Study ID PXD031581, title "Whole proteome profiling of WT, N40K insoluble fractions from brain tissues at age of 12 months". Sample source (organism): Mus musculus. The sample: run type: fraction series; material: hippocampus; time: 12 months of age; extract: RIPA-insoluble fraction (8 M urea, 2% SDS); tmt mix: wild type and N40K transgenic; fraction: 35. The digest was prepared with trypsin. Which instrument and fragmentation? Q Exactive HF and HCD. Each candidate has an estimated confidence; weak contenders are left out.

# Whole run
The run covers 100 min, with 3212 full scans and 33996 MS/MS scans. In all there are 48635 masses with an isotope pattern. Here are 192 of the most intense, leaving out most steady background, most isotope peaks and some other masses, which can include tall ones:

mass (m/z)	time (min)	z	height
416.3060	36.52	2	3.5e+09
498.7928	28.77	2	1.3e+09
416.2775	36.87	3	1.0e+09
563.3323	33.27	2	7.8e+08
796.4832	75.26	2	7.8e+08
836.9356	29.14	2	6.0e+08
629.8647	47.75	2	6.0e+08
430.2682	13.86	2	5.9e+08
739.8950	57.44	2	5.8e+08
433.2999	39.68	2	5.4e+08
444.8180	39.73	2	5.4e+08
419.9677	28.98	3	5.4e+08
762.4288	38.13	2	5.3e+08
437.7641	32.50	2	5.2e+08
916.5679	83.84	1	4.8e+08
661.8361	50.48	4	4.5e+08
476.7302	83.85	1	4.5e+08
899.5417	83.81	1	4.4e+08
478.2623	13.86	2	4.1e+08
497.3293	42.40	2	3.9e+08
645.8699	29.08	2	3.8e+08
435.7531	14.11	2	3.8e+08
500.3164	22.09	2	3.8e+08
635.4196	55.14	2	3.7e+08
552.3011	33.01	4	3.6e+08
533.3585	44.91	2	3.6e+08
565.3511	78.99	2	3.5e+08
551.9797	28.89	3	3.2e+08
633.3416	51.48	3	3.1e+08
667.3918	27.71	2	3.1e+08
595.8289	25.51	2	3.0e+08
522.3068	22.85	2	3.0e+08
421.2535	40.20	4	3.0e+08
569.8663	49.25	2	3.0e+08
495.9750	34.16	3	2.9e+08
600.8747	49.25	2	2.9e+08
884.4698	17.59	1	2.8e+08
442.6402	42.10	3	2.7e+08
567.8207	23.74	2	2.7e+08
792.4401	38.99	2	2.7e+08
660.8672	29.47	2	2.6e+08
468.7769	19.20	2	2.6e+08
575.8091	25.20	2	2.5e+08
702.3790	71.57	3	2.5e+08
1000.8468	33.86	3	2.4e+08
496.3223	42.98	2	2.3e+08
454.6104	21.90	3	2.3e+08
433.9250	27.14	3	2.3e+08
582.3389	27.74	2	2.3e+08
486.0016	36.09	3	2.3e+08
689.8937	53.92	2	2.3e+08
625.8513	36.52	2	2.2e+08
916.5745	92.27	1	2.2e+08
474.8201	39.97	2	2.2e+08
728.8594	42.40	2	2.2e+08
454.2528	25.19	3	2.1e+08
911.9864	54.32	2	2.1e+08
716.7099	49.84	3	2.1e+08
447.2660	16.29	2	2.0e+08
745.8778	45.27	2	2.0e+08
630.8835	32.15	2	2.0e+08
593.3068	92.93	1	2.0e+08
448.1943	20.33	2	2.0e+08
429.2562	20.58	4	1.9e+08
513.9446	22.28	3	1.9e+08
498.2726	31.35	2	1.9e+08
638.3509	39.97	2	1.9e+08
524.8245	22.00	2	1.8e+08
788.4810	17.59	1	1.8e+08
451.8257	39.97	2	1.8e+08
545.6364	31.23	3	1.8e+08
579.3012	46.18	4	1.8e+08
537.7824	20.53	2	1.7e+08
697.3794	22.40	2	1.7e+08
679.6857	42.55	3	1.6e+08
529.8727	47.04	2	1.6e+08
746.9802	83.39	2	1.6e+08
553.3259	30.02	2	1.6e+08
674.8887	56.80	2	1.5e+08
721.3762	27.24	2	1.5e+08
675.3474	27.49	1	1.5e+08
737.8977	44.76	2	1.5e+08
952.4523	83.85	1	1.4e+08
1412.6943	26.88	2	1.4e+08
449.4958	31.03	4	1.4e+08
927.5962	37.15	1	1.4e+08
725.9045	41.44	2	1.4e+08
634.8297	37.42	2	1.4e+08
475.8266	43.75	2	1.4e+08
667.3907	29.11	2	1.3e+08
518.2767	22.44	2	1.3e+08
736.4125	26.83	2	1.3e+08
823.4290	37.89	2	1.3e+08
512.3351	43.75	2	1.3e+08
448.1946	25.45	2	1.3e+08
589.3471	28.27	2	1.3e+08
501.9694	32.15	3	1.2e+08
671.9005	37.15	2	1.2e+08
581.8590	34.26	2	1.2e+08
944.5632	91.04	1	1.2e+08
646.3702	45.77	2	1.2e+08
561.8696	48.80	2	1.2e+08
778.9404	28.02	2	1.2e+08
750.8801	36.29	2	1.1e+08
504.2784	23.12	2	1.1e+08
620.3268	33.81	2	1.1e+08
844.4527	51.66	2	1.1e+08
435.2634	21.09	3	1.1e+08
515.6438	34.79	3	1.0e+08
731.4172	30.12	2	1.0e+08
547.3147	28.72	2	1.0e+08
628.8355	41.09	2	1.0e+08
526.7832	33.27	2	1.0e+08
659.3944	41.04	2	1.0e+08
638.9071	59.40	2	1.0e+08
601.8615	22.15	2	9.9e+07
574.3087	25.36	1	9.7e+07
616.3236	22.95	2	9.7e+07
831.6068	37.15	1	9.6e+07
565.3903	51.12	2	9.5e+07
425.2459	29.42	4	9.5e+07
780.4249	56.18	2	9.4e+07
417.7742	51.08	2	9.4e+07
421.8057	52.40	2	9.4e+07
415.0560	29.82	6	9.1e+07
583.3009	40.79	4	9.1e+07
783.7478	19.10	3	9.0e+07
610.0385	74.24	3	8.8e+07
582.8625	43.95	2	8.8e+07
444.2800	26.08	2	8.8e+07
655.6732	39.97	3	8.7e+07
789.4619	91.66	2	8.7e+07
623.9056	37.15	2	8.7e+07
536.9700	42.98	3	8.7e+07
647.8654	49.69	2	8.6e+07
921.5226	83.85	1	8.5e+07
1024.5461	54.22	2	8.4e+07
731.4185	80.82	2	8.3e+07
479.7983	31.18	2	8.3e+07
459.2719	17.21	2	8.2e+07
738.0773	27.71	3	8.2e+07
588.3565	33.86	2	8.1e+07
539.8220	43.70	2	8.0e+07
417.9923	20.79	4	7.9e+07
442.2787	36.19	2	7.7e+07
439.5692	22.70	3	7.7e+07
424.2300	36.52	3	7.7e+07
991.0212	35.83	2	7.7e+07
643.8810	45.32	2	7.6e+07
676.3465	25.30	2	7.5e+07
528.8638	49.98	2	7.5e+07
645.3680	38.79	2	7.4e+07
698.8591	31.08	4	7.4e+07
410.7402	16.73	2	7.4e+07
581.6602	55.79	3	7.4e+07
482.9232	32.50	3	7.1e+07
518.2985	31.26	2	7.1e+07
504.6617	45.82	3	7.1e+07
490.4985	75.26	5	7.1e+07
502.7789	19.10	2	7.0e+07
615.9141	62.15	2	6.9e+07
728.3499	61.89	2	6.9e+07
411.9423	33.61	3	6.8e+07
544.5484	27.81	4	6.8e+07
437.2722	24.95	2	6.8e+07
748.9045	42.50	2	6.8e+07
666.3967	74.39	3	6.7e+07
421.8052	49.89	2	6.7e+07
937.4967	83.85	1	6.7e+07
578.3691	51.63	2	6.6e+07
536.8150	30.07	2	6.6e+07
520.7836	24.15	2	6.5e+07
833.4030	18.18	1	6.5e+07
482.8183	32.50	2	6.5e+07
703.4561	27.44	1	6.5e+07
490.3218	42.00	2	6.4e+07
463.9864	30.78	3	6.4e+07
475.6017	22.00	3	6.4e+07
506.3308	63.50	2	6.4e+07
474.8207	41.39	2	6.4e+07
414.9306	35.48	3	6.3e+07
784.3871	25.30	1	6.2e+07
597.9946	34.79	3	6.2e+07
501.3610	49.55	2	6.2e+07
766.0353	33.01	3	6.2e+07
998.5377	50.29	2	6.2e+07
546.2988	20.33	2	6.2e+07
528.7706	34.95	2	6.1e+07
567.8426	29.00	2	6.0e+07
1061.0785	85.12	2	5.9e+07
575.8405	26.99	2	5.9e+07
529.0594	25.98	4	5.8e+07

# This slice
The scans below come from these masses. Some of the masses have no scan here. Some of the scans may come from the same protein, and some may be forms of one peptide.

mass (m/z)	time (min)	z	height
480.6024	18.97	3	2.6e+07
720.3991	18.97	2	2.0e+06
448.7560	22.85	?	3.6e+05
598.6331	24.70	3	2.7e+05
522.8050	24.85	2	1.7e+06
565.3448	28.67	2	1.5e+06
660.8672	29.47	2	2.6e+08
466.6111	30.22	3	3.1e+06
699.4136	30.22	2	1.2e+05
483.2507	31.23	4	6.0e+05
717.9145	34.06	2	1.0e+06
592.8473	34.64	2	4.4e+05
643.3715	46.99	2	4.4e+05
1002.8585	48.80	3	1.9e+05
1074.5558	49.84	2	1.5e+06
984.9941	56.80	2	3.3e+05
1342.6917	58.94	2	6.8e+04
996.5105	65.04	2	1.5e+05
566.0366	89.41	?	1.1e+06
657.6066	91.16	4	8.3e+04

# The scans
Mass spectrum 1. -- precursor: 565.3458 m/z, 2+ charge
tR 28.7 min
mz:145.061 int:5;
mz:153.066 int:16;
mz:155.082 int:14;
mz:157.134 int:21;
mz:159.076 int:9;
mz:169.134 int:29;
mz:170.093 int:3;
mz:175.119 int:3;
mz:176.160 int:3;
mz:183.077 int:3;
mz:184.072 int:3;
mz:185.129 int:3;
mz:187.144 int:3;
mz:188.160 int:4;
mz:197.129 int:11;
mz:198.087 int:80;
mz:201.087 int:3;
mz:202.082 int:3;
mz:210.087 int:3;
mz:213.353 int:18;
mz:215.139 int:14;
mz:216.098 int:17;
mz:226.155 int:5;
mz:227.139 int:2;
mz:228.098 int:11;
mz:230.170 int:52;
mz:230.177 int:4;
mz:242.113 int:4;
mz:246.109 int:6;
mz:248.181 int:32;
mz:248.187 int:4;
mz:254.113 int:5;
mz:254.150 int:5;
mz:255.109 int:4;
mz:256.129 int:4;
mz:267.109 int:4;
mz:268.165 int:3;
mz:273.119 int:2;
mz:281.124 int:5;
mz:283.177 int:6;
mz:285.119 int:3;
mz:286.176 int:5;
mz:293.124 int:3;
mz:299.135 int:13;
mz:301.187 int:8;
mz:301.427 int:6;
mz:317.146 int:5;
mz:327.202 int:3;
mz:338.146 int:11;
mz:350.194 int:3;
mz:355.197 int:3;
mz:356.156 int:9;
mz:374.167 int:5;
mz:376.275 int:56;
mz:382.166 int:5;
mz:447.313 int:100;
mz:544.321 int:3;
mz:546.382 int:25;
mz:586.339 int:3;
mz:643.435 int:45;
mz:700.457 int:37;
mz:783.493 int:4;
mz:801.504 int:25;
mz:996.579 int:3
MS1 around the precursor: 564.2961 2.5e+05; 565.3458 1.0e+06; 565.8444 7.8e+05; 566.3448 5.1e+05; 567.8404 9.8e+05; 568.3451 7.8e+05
Best match: GSAITGPVAK[TMT6plex] [firm, 99%]
Annotated peaks:
| m/z | ion |
|---|---|
| 145.061 | b2+ |
| 155.082 | int. GP |
| 157.134 | int. AI-CO |
| 159.076 | int. SA |
| 169.134 | int. PV-CO |
| 185.129 | int. AI |
| 187.144 | int. IT-CO |
| 197.129 | int. PV |
| 198.087 | b3-H2O+ |
| 215.139 | int. IT |
| 216.098 | b3+ |
| 230.170 | whole tag |
| 254.150 | int. GPV |
| 256.129 | int. TGP |
| 268.165 | int. PVA |
| 286.176 | int. AIT |
| 355.197 | int. TGPV |
| 376.275 | y1+ |
| 447.313 | y2+ |
| 546.382 | y3+ |
| 643.435 | y4+ |
| 700.457 | y5+ |
| 783.493 | y6-H2O+ |
| 801.504 | y6+ |

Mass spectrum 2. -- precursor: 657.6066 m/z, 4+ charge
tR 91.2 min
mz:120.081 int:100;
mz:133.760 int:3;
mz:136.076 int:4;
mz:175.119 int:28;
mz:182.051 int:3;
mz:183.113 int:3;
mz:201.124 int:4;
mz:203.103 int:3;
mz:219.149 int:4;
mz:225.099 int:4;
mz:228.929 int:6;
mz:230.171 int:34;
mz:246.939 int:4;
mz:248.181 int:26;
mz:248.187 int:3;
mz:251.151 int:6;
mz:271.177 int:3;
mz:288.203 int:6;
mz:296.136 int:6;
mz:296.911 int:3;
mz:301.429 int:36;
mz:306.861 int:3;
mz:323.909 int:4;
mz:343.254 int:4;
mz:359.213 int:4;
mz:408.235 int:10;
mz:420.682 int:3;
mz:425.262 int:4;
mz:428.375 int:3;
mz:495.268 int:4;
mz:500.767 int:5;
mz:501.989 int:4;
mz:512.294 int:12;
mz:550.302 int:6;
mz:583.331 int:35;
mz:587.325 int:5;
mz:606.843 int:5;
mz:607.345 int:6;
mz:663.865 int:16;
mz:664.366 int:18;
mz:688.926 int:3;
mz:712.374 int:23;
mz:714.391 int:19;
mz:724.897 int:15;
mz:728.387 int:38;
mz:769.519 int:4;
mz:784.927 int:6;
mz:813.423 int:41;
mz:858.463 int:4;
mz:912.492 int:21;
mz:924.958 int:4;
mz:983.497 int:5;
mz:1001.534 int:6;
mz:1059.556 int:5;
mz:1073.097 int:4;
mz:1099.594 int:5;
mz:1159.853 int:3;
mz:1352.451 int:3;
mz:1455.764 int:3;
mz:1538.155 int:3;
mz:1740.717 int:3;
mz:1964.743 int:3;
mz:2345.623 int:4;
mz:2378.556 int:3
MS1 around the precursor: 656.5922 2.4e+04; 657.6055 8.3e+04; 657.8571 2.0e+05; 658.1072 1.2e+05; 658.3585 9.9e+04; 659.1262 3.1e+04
Best match: [TMT6plex]-EIDRQEVINELFVTEASHLR [firm, 99%]
Annotated peaks:
| m/z | ion |
|---|---|
| 120.081 | immonium F |
| 175.119 | y1+ |
| 183.113 | int. VT-H2O |
| 201.124 | int. VT |
| 225.099 | int. SH |
| 230.171 | whole tag |
| 251.151 | int. HL |
| 271.177 | y2-NH3+ |
| 288.203 | y2+ |
| 296.136 | int. ASH |
| 359.213 | b1+ |
| 408.235 | y3-NH3+ |
| 425.262 | y3+ |
| 495.268 | y4-NH3+ |
| 500.767 | b6++ |
| 512.294 | y4+ |
| 550.302 | b7++ |
| 583.331 | y5+ |
| 587.325 | b3+ |
| 606.843 | b8++ |
| 607.345 | b8++ iso1 |
| 663.865 | b9++ |
| 664.366 | b9++ iso1 |
| 712.374 | y6+ |
| 728.387 | b10++ |
| 784.927 | b11++ |
| 813.423 | y7+ |
| 858.463 | b12++ |
| 912.492 | y8+ |
| 983.497 | b6-NH3+ |
| 1059.556 | y9+ |
| 1099.594 | b7+ |
| 1455.764 | b10+ |

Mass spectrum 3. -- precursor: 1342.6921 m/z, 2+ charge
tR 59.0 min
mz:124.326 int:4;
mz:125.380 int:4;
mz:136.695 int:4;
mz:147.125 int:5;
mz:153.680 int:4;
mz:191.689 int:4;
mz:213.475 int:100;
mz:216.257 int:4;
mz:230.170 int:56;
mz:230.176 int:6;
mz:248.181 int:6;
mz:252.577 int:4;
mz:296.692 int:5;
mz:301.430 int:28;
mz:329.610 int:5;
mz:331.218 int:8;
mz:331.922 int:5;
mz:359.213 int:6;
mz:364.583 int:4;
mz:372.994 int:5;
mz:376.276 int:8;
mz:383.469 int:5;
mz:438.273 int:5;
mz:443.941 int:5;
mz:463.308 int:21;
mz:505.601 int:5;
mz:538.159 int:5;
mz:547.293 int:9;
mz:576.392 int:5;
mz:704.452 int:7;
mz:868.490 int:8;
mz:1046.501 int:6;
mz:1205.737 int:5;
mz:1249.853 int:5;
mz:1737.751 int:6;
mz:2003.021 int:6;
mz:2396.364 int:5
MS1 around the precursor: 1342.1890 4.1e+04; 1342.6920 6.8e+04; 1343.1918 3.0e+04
Best match: [TMT6plex]-ETSPSSNNSSEELSSTLQLSK[TMT6plex] isolated at M+1 [good, 90%]
Annotated peaks:
| m/z | ion |
|---|---|
| 230.170 | whole tag |
| 331.218 | a1+ |
| 359.213 | b1+ |
| 376.276 | y1+ |
| 463.308 | y2+ |
| 547.293 | b3+ |
| 576.392 | y3+ |
| 704.452 | y4+ |
| 1046.501 | b8+ |
| 1205.737 | y9+ |

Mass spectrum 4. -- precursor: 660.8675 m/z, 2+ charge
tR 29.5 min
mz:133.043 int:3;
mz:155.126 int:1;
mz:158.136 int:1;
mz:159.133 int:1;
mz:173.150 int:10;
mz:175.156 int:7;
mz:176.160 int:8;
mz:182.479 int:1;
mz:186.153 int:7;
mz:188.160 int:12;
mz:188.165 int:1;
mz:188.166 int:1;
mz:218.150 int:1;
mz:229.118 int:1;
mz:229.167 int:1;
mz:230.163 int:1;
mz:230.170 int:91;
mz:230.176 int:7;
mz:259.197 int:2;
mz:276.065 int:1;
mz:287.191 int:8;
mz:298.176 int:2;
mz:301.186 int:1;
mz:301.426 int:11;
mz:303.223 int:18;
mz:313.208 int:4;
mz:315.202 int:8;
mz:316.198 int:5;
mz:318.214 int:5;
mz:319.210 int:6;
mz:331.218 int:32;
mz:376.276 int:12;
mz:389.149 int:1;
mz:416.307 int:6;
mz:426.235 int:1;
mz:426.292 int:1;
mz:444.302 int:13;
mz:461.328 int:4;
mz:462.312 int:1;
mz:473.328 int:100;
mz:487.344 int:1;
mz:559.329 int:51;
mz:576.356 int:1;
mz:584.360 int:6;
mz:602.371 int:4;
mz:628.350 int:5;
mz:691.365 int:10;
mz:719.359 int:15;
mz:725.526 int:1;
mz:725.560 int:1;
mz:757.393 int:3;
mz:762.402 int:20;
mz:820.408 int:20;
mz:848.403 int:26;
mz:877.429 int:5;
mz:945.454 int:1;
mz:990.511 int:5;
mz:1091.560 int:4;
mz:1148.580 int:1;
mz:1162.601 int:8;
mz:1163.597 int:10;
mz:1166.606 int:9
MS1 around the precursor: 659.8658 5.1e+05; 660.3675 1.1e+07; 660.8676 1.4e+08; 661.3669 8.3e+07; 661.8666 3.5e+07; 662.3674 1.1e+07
Best match: [TMT6plex]-TLDC[Carbamidomethyl]EPK[TMT6plex] [firm, 99%]
Annotated peaks:
| m/z | ion |
|---|---|
| 133.043 | immonium C(cam) |
| 229.118 | int. LD |
| 230.170 | whole tag |
| 276.065 | int. DC[Carbamidomethyl] |
| 303.223 | a1+ |
| 331.218 | b1+ |
| 376.276 | y1+ |
| 389.149 | int. LDC[Carbamidomethyl] |
| 416.307 | a2+ |
| 426.292 | b2-H2O+ |
| 444.302 | b2+ |
| 473.328 | y2+ |
| 559.329 | b3+ |
| 584.360 | y3-H2O+ |
| 602.371 | y3+ |
| 691.365 | a4+ |
| 719.359 | b4+ |
| 762.402 | y4+ |
| 820.408 | a5+ |
| 848.403 | b5+ |
| 877.429 | y5+ |
| 945.454 | b6+ |
| 990.511 | y6+ |

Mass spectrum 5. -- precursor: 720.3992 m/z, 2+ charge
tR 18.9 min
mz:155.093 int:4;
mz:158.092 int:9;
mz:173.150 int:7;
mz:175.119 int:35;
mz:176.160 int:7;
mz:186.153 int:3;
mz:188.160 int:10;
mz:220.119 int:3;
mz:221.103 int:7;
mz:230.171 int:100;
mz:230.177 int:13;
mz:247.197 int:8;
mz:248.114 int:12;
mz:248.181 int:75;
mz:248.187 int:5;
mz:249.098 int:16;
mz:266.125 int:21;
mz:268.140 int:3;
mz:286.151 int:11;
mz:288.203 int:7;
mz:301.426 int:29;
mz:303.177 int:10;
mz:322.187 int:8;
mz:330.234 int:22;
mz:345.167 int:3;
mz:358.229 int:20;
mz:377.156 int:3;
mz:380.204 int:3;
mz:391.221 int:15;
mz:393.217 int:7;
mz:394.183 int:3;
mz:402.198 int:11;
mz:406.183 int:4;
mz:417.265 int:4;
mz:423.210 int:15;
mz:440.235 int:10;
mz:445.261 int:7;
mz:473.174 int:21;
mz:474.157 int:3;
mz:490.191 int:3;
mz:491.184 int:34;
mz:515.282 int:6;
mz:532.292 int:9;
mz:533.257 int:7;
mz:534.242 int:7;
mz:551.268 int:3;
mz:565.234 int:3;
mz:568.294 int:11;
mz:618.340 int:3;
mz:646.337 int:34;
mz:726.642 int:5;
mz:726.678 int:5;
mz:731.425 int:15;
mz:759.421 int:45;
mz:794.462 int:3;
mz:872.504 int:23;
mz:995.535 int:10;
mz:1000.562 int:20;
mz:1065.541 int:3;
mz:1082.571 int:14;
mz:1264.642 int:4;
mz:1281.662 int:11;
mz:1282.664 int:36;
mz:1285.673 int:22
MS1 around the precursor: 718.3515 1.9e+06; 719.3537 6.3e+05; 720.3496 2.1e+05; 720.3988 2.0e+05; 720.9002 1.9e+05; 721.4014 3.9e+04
Best match: [TMT6plex]-QSSNLIQHQR [firm, 99%]
Annotated peaks:
| m/z | ion |
|---|---|
| 158.092 | y1-NH3+ |
| 175.119 | y1+ |
| 230.171 | whole tag |
| 286.151 | y2-NH3+ |
| 303.177 | y2+ |
| 330.234 | a1+ |
| 358.229 | b1+ |
| 394.183 | int. QHQ |
| 402.198 | int. SSNL |
| 417.265 | a2+ |
| 423.210 | y3-NH3+ |
| 440.235 | y3+ |
| 445.261 | b2+ |
| 532.292 | b3+ |
| 551.268 | y4-NH3+ |
| 568.294 | y4+ |
| 618.340 | a4+ |
| 646.337 | b4+ |
| 731.425 | a5+ |
| 759.421 | b5+ |
| 794.462 | y6+ |
| 872.504 | b6+ |
| 995.535 | y8+ |
| 1000.562 | b7+ |
| 1065.541 | y9-NH3+ |
| 1082.571 | y9+ |

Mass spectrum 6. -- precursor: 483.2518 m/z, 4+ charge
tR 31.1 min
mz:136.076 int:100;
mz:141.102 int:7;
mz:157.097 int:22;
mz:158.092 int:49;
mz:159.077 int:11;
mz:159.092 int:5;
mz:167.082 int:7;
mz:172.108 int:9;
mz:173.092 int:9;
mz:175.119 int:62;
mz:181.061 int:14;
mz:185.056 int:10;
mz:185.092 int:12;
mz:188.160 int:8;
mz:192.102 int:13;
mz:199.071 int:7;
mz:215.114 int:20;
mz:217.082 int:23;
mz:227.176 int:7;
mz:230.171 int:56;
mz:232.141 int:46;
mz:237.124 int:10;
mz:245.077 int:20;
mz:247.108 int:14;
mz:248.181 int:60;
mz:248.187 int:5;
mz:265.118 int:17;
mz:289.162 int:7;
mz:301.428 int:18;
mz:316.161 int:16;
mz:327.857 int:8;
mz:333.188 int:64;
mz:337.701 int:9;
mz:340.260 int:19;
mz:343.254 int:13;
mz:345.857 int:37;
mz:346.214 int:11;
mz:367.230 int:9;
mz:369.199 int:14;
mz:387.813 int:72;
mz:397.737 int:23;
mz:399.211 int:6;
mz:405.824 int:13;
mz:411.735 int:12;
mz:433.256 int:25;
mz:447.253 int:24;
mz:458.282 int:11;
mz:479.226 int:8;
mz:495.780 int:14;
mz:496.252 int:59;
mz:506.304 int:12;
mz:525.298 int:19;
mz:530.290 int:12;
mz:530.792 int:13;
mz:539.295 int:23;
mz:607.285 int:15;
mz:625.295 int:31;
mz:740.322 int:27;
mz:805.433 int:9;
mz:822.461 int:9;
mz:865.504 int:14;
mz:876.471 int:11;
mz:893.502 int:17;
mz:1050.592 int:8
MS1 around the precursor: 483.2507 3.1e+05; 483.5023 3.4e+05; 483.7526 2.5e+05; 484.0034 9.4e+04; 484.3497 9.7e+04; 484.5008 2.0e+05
Best match: [TMT6plex]-HRPAMAPSIDEYTGR [firm, 99%]
Annotated peaks:
| m/z | ion |
|---|---|
| 136.076 | immonium Y |
| 157.097 | int. PS-CO |
| 158.092 | y1-NH3+ |
| 159.077 | int. TG |
| 167.082 | int. PS-H2O |
| 175.119 | y1+ |
| 185.092 | int. PS |
| 215.114 | y2-NH3+ |
| 217.082 | int. DE-CO |
| 230.171 | whole tag |
| 232.141 | y2+ |
| 237.124 | int. YT-CO |
| 245.077 | int. DE |
| 247.108 | int. YT-H2O |
| 265.118 | int. YT |
| 316.161 | y3-NH3+ |
| 333.188 | y3+ |
| 337.701 | b4-NH3++ |
| 346.214 | b4++ |
| 367.230 | b1+ |
| 411.735 | b5++ |
| 447.253 | b6++ |
| 479.226 | y4-NH3+ |
| 495.780 | b7++ |
| 496.252 | y4+ |
| 506.304 | b2-NH3+ |
| 530.290 | b8-H2O++ |
| 530.792 | b8-H2O++ iso1 |
| 539.295 | b8++ |
| 607.285 | y5-H2O+ |
| 625.295 | y5+ |
| 740.322 | y6+ |
| 805.433 | b5-NH3+ |
| 822.461 | b5+ |
| 865.504 | a6+ |
| 876.471 | b6-NH3+ |
| 893.502 | b6+ |

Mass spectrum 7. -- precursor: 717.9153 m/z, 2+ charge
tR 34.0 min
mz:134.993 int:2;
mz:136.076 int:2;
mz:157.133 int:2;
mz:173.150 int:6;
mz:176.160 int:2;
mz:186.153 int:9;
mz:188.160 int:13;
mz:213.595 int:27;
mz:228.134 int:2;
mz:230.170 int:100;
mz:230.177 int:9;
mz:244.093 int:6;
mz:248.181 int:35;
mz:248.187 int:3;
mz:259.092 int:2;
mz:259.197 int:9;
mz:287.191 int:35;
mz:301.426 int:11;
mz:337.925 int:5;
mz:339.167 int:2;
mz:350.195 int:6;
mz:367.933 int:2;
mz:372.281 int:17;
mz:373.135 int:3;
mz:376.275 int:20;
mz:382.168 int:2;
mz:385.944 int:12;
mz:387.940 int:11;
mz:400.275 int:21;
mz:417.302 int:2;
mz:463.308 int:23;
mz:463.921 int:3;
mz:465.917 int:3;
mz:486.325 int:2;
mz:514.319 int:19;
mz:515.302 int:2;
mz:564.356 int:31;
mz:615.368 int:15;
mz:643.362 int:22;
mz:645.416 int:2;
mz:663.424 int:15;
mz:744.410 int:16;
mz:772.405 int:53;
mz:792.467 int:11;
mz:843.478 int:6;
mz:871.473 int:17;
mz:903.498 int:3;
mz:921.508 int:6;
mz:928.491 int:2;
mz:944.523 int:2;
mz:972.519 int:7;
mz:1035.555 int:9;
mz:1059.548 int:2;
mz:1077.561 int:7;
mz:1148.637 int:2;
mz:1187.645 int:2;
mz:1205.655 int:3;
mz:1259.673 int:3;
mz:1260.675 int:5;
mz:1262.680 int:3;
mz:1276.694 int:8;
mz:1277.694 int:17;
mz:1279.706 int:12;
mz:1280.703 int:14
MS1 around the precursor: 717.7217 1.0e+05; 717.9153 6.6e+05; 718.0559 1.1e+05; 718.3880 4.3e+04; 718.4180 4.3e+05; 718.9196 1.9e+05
Best match: [TMT6plex]-GLNEEVTSK[TMT6plex] [firm, 99%]
Annotated peaks:
| m/z | ion |
|---|---|
| 228.134 | int. LN |
| 230.170 | whole tag |
| 244.093 | int. NE |
| 259.092 | int. EE |
| 259.197 | a1+ |
| 287.191 | b1+ |
| 372.281 | a2+ |
| 373.135 | int. NEE |
| 376.275 | y1+ |
| 400.275 | b2+ |
| 463.308 | y2+ |
| 486.325 | a3+ |
| 514.319 | b3+ |
| 564.356 | y3+ |
| 615.368 | a4+ |
| 643.362 | b4+ |
| 645.416 | y4-H2O+ |
| 663.424 | y4+ |
| 744.410 | a5+ |
| 772.405 | b5+ |
| 792.467 | y5+ |
| 843.478 | a6+ |
| 871.473 | b6+ |
| 903.498 | y6-H2O+ |
| 921.508 | y6+ |
| 944.523 | a7+ |
| 972.519 | b7+ |
| 1035.555 | y7+ |
| 1059.548 | b8+ |
| 1148.637 | y8+ |

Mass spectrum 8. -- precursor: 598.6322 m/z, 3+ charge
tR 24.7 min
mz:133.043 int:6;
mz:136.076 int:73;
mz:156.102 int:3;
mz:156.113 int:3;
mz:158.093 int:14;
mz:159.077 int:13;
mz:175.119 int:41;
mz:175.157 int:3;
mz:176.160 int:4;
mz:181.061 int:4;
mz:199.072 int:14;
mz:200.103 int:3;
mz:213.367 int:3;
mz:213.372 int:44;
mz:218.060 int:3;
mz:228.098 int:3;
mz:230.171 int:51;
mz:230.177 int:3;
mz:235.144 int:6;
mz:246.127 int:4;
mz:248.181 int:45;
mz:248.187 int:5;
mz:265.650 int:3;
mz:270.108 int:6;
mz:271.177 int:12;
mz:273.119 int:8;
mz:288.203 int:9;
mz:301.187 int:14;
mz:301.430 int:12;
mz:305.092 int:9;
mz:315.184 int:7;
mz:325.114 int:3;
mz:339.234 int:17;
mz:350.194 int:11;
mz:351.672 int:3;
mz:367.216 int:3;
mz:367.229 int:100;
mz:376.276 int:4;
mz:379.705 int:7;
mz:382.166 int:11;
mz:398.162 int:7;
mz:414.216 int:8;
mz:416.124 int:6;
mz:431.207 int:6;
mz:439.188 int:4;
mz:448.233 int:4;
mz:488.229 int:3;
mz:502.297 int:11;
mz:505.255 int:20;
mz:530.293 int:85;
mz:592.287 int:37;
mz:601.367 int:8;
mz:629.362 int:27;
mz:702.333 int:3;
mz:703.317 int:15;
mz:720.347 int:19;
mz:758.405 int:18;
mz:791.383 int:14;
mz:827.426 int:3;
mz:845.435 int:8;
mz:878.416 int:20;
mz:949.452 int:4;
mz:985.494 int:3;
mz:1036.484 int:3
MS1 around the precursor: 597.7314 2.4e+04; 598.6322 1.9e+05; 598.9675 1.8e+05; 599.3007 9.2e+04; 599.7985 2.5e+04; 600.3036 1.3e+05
Best match: [TMT6plex]-HYVESASAQSGC[Carbamidomethyl]LR [firm, 99%]
Annotated peaks:
| m/z | ion |
|---|---|
| 133.043 | immonium C(cam) |
| 136.076 | immonium Y |
| 158.093 | y1-NH3+ |
| 159.077 | int. SA |
| 175.119 | y1+ |
| 200.103 | int. AQ |
| 218.060 | int. GC[Carbamidomethyl] |
| 230.171 | whole tag |
| 265.650 | b2++ |
| 271.177 | y2-NH3+ |
| 273.119 | int. QSG |
| 288.203 | y2+ |
| 305.092 | int. SGC[Carbamidomethyl] |
| 315.184 | b3++ |
| 339.234 | a1+ |
| 351.672 | y6-H2O++ |
| 367.229 | b1+ |
| 379.705 | b4++ |
| 414.216 | b5-H2O++ |
| 431.207 | y3-NH3+ |
| 448.233 | y3+ |
| 488.229 | y4-NH3+ |
| 502.297 | a2+ |
| 505.255 | y4+ |
| 530.293 | b2+ |
| 592.287 | y5+ |
| 601.367 | a3+ |
| 629.362 | b3+ |
| 702.333 | y6-H2O+ |
| 703.317 | y6-NH3+ |
| 720.347 | y6+ |
| 758.405 | b4+ |
| 791.383 | y7+ |
| 827.426 | b5-H2O+ |
| 845.435 | b5+ |
| 878.416 | y8+ |
| 949.452 | y9+ |
| 985.494 | b7-H2O+ |
| 1036.484 | y10+ |

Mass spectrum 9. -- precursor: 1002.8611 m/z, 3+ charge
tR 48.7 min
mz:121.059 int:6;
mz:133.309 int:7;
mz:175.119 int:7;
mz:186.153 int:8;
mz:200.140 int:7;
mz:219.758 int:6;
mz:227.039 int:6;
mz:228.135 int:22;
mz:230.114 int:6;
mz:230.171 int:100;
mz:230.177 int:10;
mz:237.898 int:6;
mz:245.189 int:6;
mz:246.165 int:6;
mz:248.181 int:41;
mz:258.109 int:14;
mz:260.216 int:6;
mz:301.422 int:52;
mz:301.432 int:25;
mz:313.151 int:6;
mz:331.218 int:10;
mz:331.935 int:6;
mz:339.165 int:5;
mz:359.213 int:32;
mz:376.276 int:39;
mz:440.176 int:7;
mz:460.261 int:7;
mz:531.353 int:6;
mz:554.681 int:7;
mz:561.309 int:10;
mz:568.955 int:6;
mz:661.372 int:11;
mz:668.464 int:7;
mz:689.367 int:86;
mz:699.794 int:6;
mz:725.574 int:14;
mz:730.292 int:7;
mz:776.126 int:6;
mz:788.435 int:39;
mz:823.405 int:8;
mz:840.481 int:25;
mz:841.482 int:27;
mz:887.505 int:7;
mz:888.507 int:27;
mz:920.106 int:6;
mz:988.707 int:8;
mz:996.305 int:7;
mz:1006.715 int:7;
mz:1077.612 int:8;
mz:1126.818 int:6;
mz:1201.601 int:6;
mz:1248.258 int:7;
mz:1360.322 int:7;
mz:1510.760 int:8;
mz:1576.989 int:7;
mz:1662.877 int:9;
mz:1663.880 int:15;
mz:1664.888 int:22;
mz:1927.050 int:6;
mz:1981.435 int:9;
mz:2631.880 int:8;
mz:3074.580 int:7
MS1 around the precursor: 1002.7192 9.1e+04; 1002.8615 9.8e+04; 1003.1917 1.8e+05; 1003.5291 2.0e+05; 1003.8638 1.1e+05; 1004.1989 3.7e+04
Best match: [TMT6plex]-ETTQVVQEAEPESGAQPRPGYFK[TMT6plex] [good, 90%]
Annotated peaks:
| m/z | ion |
|---|---|
| 230.171 | whole tag |
| 331.218 | a1+ |
| 359.213 | b1+ |
| 376.276 | y1+ |
| 460.261 | b2+ |
| 561.309 | b3+ |
| 661.372 | a4+ |
| 689.367 | b4+ |
| 788.435 | b5+ |
| 840.481 | y5+ |
| 841.482 | y5+ iso1 |
| 887.505 | b6+ |
| 1662.877 | y13+ |
| 1663.880 | y13+ iso1 |
| 1664.888 | y13+ iso2 |

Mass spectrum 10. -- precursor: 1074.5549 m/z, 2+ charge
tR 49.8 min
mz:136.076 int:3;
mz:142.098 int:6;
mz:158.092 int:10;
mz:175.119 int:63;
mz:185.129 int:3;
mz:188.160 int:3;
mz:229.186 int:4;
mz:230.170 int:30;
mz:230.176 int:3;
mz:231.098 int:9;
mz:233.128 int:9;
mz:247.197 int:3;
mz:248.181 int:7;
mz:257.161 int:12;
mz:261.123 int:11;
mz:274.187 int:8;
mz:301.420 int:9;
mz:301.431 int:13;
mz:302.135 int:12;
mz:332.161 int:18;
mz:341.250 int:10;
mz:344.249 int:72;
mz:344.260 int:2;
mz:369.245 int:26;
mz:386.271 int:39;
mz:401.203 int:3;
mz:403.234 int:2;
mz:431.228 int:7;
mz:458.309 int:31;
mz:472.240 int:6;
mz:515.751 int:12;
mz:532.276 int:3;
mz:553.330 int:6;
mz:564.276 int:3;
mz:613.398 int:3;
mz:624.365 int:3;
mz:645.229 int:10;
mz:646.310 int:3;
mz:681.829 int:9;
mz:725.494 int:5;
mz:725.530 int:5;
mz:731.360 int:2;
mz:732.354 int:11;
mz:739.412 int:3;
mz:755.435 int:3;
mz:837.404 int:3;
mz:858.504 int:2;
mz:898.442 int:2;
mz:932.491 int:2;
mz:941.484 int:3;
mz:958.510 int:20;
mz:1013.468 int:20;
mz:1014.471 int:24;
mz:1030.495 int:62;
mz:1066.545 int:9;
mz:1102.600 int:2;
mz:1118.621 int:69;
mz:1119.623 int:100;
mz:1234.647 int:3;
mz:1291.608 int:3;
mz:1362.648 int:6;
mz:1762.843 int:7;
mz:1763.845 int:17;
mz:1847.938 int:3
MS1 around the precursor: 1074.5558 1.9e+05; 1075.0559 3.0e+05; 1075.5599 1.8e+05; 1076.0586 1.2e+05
Best match: [TMT6plex]-RPSANC[Carbamidomethyl]DPYAVTEAIVR [firm, 99%]
Annotated peaks:
| m/z | ion |
|---|---|
| 136.076 | immonium Y |
| 158.092 | y1-NH3+ |
| 175.119 | y1+ |
| 230.170 | whole tag |
| 257.161 | y2-NH3+ |
| 274.187 | y2+ |
| 302.135 | int. TEA |
| 332.161 | int. PYA |
| 386.271 | b1+ |
| 401.203 | int. AVTE |
| 431.228 | int. PYAV |
| 458.309 | y4+ |
| 532.276 | int. PYAVT |
| 553.330 | b3-NH3+ |
| 564.276 | b8++ |
| 624.365 | b4-NH3+ |
| 645.229 | int. PSANC[Carbamidomethyl]D |
| 755.435 | b5+ |
| 858.504 | y8+ |
| 898.442 | b6-NH3+ |
| 1013.468 | b7-NH3+ |
| 1014.471 | b7-NH3+ iso1 |
| 1030.495 | b7+ |
| 1118.621 | y10+ |
| 1762.843 | y16+ |

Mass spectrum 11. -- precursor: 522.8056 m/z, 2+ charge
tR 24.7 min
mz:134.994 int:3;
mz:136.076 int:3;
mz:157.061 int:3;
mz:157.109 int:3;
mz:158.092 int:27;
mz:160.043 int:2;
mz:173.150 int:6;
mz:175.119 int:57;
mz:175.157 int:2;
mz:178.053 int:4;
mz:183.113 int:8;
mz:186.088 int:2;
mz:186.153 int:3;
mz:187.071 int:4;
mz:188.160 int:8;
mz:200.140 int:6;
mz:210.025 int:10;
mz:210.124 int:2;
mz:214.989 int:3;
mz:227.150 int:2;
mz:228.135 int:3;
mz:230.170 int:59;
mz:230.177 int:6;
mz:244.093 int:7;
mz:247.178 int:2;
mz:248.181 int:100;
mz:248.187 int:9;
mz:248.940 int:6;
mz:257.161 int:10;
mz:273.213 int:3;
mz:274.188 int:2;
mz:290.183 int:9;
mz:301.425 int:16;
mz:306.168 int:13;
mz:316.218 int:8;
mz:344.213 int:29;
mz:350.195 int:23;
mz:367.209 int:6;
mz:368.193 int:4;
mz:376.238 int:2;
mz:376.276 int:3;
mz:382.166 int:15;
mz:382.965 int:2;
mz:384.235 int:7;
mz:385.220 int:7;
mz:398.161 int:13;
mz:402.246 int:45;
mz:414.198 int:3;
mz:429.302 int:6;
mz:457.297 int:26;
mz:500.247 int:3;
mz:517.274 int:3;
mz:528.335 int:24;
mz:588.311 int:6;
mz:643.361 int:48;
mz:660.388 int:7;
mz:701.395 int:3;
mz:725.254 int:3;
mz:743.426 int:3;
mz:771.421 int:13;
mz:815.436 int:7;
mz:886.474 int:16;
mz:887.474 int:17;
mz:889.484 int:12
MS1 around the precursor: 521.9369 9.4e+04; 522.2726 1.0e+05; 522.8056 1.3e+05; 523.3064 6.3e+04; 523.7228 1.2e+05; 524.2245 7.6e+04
Best match: [TMT6plex]-NIADQVR [firm, 99%]
Annotated peaks:
| m/z | ion |
|---|---|
| 157.109 | y1-H2O+ |
| 158.092 | y1-NH3+ |
| 175.119 | y1+ |
| 187.071 | int. AD |
| 200.140 | int. QV-CO |
| 228.135 | int. QV |
| 230.170 | whole tag |
| 244.093 | int. DQ |
| 257.161 | y2-NH3+ |
| 274.188 | y2+ |
| 316.218 | a1+ |
| 344.213 | b1+ |
| 384.235 | y3-H2O+ |
| 385.220 | y3-NH3+ |
| 402.246 | y3+ |
| 414.198 | int. ADQV |
| 429.302 | a2+ |
| 457.297 | b2+ |
| 500.247 | y4-NH3+ |
| 517.274 | y4+ |
| 528.335 | b3+ |
| 588.311 | y5+ |
| 643.361 | b4+ |
| 701.395 | y6+ |
| 743.426 | a5+ |
| 771.421 | b5+ |

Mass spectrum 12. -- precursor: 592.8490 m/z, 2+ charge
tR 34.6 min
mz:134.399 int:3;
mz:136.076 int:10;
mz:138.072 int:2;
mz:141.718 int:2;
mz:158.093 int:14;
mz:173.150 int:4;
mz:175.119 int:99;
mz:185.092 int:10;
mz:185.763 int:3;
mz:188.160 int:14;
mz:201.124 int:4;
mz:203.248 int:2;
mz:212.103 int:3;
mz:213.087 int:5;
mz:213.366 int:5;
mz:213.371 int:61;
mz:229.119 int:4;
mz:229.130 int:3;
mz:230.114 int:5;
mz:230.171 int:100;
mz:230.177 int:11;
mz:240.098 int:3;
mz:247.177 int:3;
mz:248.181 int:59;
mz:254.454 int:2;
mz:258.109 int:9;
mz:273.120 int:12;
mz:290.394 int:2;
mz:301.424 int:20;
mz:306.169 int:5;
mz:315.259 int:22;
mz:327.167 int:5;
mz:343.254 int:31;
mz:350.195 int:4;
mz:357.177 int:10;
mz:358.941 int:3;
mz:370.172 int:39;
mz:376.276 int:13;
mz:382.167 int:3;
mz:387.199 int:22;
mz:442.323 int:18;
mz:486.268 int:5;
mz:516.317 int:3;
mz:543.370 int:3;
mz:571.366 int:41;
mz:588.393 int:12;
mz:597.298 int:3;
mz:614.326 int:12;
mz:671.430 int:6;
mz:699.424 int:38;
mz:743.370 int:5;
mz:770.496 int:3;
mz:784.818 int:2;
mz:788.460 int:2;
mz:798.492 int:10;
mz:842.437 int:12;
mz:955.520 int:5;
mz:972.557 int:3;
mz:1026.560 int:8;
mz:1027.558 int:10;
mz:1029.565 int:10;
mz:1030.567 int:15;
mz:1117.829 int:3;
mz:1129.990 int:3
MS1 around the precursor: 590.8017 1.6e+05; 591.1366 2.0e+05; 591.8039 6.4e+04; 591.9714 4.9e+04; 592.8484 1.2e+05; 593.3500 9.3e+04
Best match: [TMT6plex]-LVEQVPDR [firm, 99%]
Annotated peaks:
| m/z | ion |
|---|---|
| 158.093 | y1-NH3+ |
| 175.119 | y1+ |
| 185.092 | int. PD-CO |
| 201.124 | int. VE-CO |
| 213.087 | int. PD |
| 229.119 | int. VE |
| 230.114 | int. EQ-CO |
| 230.171 | whole tag |
| 240.098 | int. EQ-H2O |
| 258.109 | int. EQ |
| 273.120 | y2-NH3+ |
| 315.259 | a1+ |
| 343.254 | b1+ |
| 357.177 | int. VEQ |
| 370.172 | y3-NH3+ |
| 387.199 | y3+ |
| 442.323 | b2+ |
| 486.268 | y4+ |
| 543.370 | a3+ |
| 571.366 | b3+ |
| 597.298 | y5-NH3+ |
| 614.326 | y5+ |
| 671.430 | a4+ |
| 699.424 | b4+ |
| 743.370 | y6+ |
| 770.496 | a5+ |
| 798.492 | b5+ |
| 842.437 | y7+ |

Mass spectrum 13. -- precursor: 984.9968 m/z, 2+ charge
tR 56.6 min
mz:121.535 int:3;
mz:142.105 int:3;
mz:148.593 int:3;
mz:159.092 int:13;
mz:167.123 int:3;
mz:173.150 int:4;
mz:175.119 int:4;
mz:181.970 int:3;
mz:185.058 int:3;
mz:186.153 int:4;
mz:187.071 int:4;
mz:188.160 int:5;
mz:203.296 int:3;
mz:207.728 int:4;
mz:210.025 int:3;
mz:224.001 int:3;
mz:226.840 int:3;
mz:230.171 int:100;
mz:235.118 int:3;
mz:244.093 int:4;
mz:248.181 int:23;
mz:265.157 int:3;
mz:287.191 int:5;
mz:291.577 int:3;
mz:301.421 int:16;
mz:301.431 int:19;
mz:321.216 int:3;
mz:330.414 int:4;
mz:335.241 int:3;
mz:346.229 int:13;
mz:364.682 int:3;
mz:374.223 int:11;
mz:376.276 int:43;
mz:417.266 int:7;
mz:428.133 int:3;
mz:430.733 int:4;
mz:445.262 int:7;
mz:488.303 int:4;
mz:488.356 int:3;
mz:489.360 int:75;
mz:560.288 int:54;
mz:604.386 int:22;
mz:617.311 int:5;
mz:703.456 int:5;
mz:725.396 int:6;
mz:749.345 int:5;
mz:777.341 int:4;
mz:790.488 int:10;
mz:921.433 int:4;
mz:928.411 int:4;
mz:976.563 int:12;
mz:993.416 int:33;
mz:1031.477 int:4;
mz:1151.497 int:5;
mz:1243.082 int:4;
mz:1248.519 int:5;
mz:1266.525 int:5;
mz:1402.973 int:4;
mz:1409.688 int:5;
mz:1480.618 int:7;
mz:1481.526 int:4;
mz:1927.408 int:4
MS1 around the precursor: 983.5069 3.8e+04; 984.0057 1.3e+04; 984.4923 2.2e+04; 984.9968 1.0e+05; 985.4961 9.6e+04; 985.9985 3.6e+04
Best match: [TMT6plex]-GSADGC[Carbamidomethyl]TDWSVDIK[TMT6plex] [firm, 99%]
Annotated peaks:
| m/z | ion |
|---|---|
| 159.092 | immonium W |
| 187.071 | int. AD |
| 230.171 | whole tag |
| 244.093 | int. ADG |
| 287.191 | b1+ |
| 346.229 | a2+ |
| 374.223 | b2+ |
| 376.276 | y1+ |
| 417.266 | a3+ |
| 445.262 | b3+ |
| 489.360 | y2+ |
| 560.288 | b4+ |
| 604.386 | y3+ |
| 617.311 | b5+ |
| 703.456 | y4+ |
| 749.345 | a6+ |
| 777.341 | b6+ |
| 790.488 | y5+ |
| 976.563 | y6+ |
| 993.416 | b8+ |
| 1248.519 | b10-H2O+ |
| 1266.525 | b10+ |
| 1409.688 | y10+ |
| 1480.618 | b12+ |

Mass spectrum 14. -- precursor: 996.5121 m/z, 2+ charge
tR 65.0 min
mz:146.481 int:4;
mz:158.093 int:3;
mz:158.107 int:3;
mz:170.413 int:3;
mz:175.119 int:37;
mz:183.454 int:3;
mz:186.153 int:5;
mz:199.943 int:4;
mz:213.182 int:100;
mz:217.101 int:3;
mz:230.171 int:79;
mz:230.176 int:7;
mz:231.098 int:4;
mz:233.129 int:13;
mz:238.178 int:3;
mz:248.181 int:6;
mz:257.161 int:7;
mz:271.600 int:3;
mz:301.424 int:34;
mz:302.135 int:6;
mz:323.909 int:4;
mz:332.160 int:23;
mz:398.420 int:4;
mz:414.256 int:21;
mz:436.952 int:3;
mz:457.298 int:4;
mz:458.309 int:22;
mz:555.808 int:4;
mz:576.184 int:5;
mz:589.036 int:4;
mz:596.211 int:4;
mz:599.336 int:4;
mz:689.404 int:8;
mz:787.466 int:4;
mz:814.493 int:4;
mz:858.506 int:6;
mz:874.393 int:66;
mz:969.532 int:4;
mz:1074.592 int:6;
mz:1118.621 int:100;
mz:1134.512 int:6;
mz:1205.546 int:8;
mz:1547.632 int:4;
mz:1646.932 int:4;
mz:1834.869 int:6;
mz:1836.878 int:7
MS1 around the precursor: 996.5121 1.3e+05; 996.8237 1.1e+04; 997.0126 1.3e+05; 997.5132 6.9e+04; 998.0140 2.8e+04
Compared with scan 10, this peptide measures about 156.09 Da lighter. Shared peaks include that scan's y1+, y4+, y8+ and y10+. Shifted by that mass: that scan's b5+ to 599.336 (b4+ here), b7+ to 874.393 (b6+ here).
Best match: [TMT6plex]-PSANC[Carbamidomethyl]DPYAVTEAIVR [good, 90%]
Annotated peaks:
| m/z | ion |
|---|---|
| 158.093 | y1-NH3+ |
| 175.119 | y1+ |
| 230.171 | whole tag |
| 231.098 | int. TE |
| 257.161 | y2-NH3+ |
| 302.135 | int. TEA |
| 332.160 | int. PYA |
| 414.256 | b2+ |
| 457.298 | a3+ |
| 458.309 | y4+ |
| 599.336 | b4+ |
| 787.466 | y7+ |
| 858.506 | y8+ |
| 874.393 | b6+ |
| 1118.621 | y10+ |
| 1134.512 | b8+ |
| 1205.546 | b9+ |

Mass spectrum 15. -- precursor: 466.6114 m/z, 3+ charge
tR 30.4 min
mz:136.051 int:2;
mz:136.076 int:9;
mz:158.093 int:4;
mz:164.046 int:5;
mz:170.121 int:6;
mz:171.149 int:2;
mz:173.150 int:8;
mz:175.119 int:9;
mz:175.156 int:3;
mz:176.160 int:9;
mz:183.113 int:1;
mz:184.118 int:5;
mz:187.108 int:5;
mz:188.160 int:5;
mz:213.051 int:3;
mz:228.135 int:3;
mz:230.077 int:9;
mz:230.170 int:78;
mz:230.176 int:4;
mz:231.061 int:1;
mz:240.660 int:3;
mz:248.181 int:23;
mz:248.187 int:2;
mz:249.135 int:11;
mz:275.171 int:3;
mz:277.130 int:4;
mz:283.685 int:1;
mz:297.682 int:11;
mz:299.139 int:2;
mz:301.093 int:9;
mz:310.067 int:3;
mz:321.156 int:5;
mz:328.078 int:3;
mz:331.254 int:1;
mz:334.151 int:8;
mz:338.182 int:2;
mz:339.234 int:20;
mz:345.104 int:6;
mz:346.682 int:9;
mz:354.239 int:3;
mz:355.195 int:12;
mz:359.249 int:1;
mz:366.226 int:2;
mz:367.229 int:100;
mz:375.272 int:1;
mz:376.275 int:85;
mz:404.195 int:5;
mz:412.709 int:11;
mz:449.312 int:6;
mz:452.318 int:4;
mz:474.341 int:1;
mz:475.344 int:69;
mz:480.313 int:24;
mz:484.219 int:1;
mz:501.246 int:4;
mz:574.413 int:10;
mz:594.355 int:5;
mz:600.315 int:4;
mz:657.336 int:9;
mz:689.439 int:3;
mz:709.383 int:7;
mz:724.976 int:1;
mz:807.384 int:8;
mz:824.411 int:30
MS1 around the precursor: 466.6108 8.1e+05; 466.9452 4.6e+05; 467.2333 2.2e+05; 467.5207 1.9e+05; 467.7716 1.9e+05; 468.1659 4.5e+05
Best match: [TMT6plex]-HLNDDVVK[TMT6plex] [firm, 99%]
Annotated peaks:
| m/z | ion |
|---|---|
| 184.118 | b1++ |
| 228.135 | int. LN |
| 230.077 | int. ND |
| 230.170 | whole tag |
| 231.061 | int. DD |
| 240.660 | b2++ |
| 297.682 | b3++ |
| 339.234 | a1+ |
| 345.104 | int. NDD |
| 346.682 | b4-NH3++ |
| 355.195 | b4++ |
| 359.249 | y1-NH3+ |
| 367.229 | b1+ |
| 376.275 | y1+ |
| 404.195 | b5-NH3++ |
| 412.709 | b5++ |
| 452.318 | a2+ |
| 475.344 | y2+ |
| 480.313 | b2+ |
| 574.413 | y3+ |
| 594.355 | b3+ |
| 689.439 | y4+ |
| 709.383 | b4+ |
| 807.384 | b5-NH3+ |
| 824.411 | b5+ |

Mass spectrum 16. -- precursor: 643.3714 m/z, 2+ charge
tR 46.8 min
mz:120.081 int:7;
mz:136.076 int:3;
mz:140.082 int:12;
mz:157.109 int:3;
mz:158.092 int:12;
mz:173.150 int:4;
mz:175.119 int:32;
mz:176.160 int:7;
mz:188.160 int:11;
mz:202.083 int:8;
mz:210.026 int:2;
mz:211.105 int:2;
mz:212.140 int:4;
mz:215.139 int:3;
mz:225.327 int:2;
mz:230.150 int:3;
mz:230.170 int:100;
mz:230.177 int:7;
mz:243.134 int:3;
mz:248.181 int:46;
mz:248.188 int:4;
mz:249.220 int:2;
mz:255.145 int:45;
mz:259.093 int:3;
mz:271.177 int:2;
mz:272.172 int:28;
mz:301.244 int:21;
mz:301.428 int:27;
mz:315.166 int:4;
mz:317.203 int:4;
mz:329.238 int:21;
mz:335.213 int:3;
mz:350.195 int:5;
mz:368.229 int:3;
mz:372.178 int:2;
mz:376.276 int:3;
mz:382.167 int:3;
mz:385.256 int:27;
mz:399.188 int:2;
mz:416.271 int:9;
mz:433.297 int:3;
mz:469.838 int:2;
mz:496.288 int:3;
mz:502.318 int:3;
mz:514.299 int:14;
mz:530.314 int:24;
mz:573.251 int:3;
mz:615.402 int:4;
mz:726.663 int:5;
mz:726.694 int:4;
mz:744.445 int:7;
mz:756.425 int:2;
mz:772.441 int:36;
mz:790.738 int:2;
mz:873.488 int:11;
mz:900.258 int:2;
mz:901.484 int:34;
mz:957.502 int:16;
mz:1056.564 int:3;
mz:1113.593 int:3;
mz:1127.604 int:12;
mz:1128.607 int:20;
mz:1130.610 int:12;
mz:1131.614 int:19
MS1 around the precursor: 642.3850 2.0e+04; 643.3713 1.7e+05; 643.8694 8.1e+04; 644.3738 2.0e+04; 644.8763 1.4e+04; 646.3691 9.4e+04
Best match: [TMT6plex]-VSNLEELPR [firm, 99%]
Annotated peaks:
| m/z | ion |
|---|---|
| 157.109 | y1-H2O+ |
| 158.092 | y1-NH3+ |
| 175.119 | y1+ |
| 202.083 | int. SN |
| 215.139 | int. LE-CO |
| 230.170 | whole tag |
| 243.134 | int. LE |
| 255.145 | y2-NH3+ |
| 259.093 | int. EE |
| 272.172 | y2+ |
| 301.244 | a1+ |
| 315.166 | int. SNL |
| 329.238 | b1+ |
| 368.229 | y3-NH3+ |
| 372.178 | int. LEE |
| 385.256 | y3+ |
| 416.271 | b2+ |
| 496.288 | y4-H2O+ |
| 502.318 | a3+ |
| 514.299 | y4+ |
| 530.314 | b3+ |
| 744.445 | a5+ |
| 756.425 | y6+ |
| 772.441 | b5+ |
| 873.488 | a6+ |
| 901.484 | b6+ |
| 957.502 | y8+ |

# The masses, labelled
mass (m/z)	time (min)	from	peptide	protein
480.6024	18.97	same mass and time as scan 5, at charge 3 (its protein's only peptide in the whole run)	[TMT6plex]-QSSNLIQHQR	Znf22 (rests on one peptide)
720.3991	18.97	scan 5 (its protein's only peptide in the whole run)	[TMT6plex]-QSSNLIQHQR	Znf22 (rests on one peptide)
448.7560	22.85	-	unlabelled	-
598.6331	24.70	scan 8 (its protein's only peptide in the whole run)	[TMT6plex]-HYVESASAQSGC[Carbamidomethyl]LR	Necab1 (rests on one peptide)
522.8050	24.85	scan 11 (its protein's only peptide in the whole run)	[TMT6plex]-NIADQVR	Pnma2 (rests on one peptide)
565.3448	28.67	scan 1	GSAITGPVAK[TMT6plex]	Rpl23
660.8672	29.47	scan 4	[TMT6plex]-TLDC[Carbamidomethyl]EPK[TMT6plex]	Glul
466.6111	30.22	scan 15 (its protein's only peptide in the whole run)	[TMT6plex]-HLNDDVVK[TMT6plex]	Cav1 (rests on one peptide)
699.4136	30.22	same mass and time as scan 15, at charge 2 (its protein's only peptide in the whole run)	[TMT6plex]-HLNDDVVK[TMT6plex]	Cav1 (rests on one peptide)
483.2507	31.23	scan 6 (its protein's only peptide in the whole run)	[TMT6plex]-HRPAMAPSIDEYTGR	Rimbp2 (rests on one peptide)
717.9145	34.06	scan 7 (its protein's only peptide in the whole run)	[TMT6plex]-GLNEEVTSK[TMT6plex]	Ccdc32 (rests on one peptide)
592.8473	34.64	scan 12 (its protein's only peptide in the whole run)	[TMT6plex]-LVEQVPDR	Telo2 (rests on one peptide)
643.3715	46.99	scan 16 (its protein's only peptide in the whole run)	[TMT6plex]-VSNLEELPR	Aifm2 (rests on one peptide)
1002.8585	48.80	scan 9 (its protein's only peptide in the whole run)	[TMT6plex]-ETTQVVQEAEPESGAQPRPGYFK[TMT6plex]	Prrc2c (rests on one peptide)
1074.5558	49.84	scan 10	[TMT6plex]-RPSANC[Carbamidomethyl]DPYAVTEAIVR	Glul
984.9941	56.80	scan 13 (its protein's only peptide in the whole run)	[TMT6plex]-GSADGC[Carbamidomethyl]TDWSVDIK[TMT6plex]	Il1rapl1 (rests on one peptide)
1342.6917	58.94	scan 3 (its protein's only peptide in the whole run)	[TMT6plex]-ETSPSSNNSSEELSSTLQLSK[TMT6plex] isolated at M+1	Necab1 (rests on one peptide)
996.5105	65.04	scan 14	[TMT6plex]-PSANC[Carbamidomethyl]DPYAVTEAIVR	Glul
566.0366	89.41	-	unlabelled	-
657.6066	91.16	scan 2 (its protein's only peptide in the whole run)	[TMT6plex]-EIDRQEVINELFVTEASHLR	Arhgef11 (rests on one peptide)

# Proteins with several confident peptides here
- Scans 3 and 8: 2 peptides of N-terminal EF-hand calcium-binding protein 1 (Necab1, Q8BG18). These scans cover residues 6-26 and 274-287 of its 352 residues.
- Scans 4, 10 and 14: 3 peptides of Glutamine synthetase (Glul, P15105). These scans cover residues 46-52 and 341-357 of its 373 residues.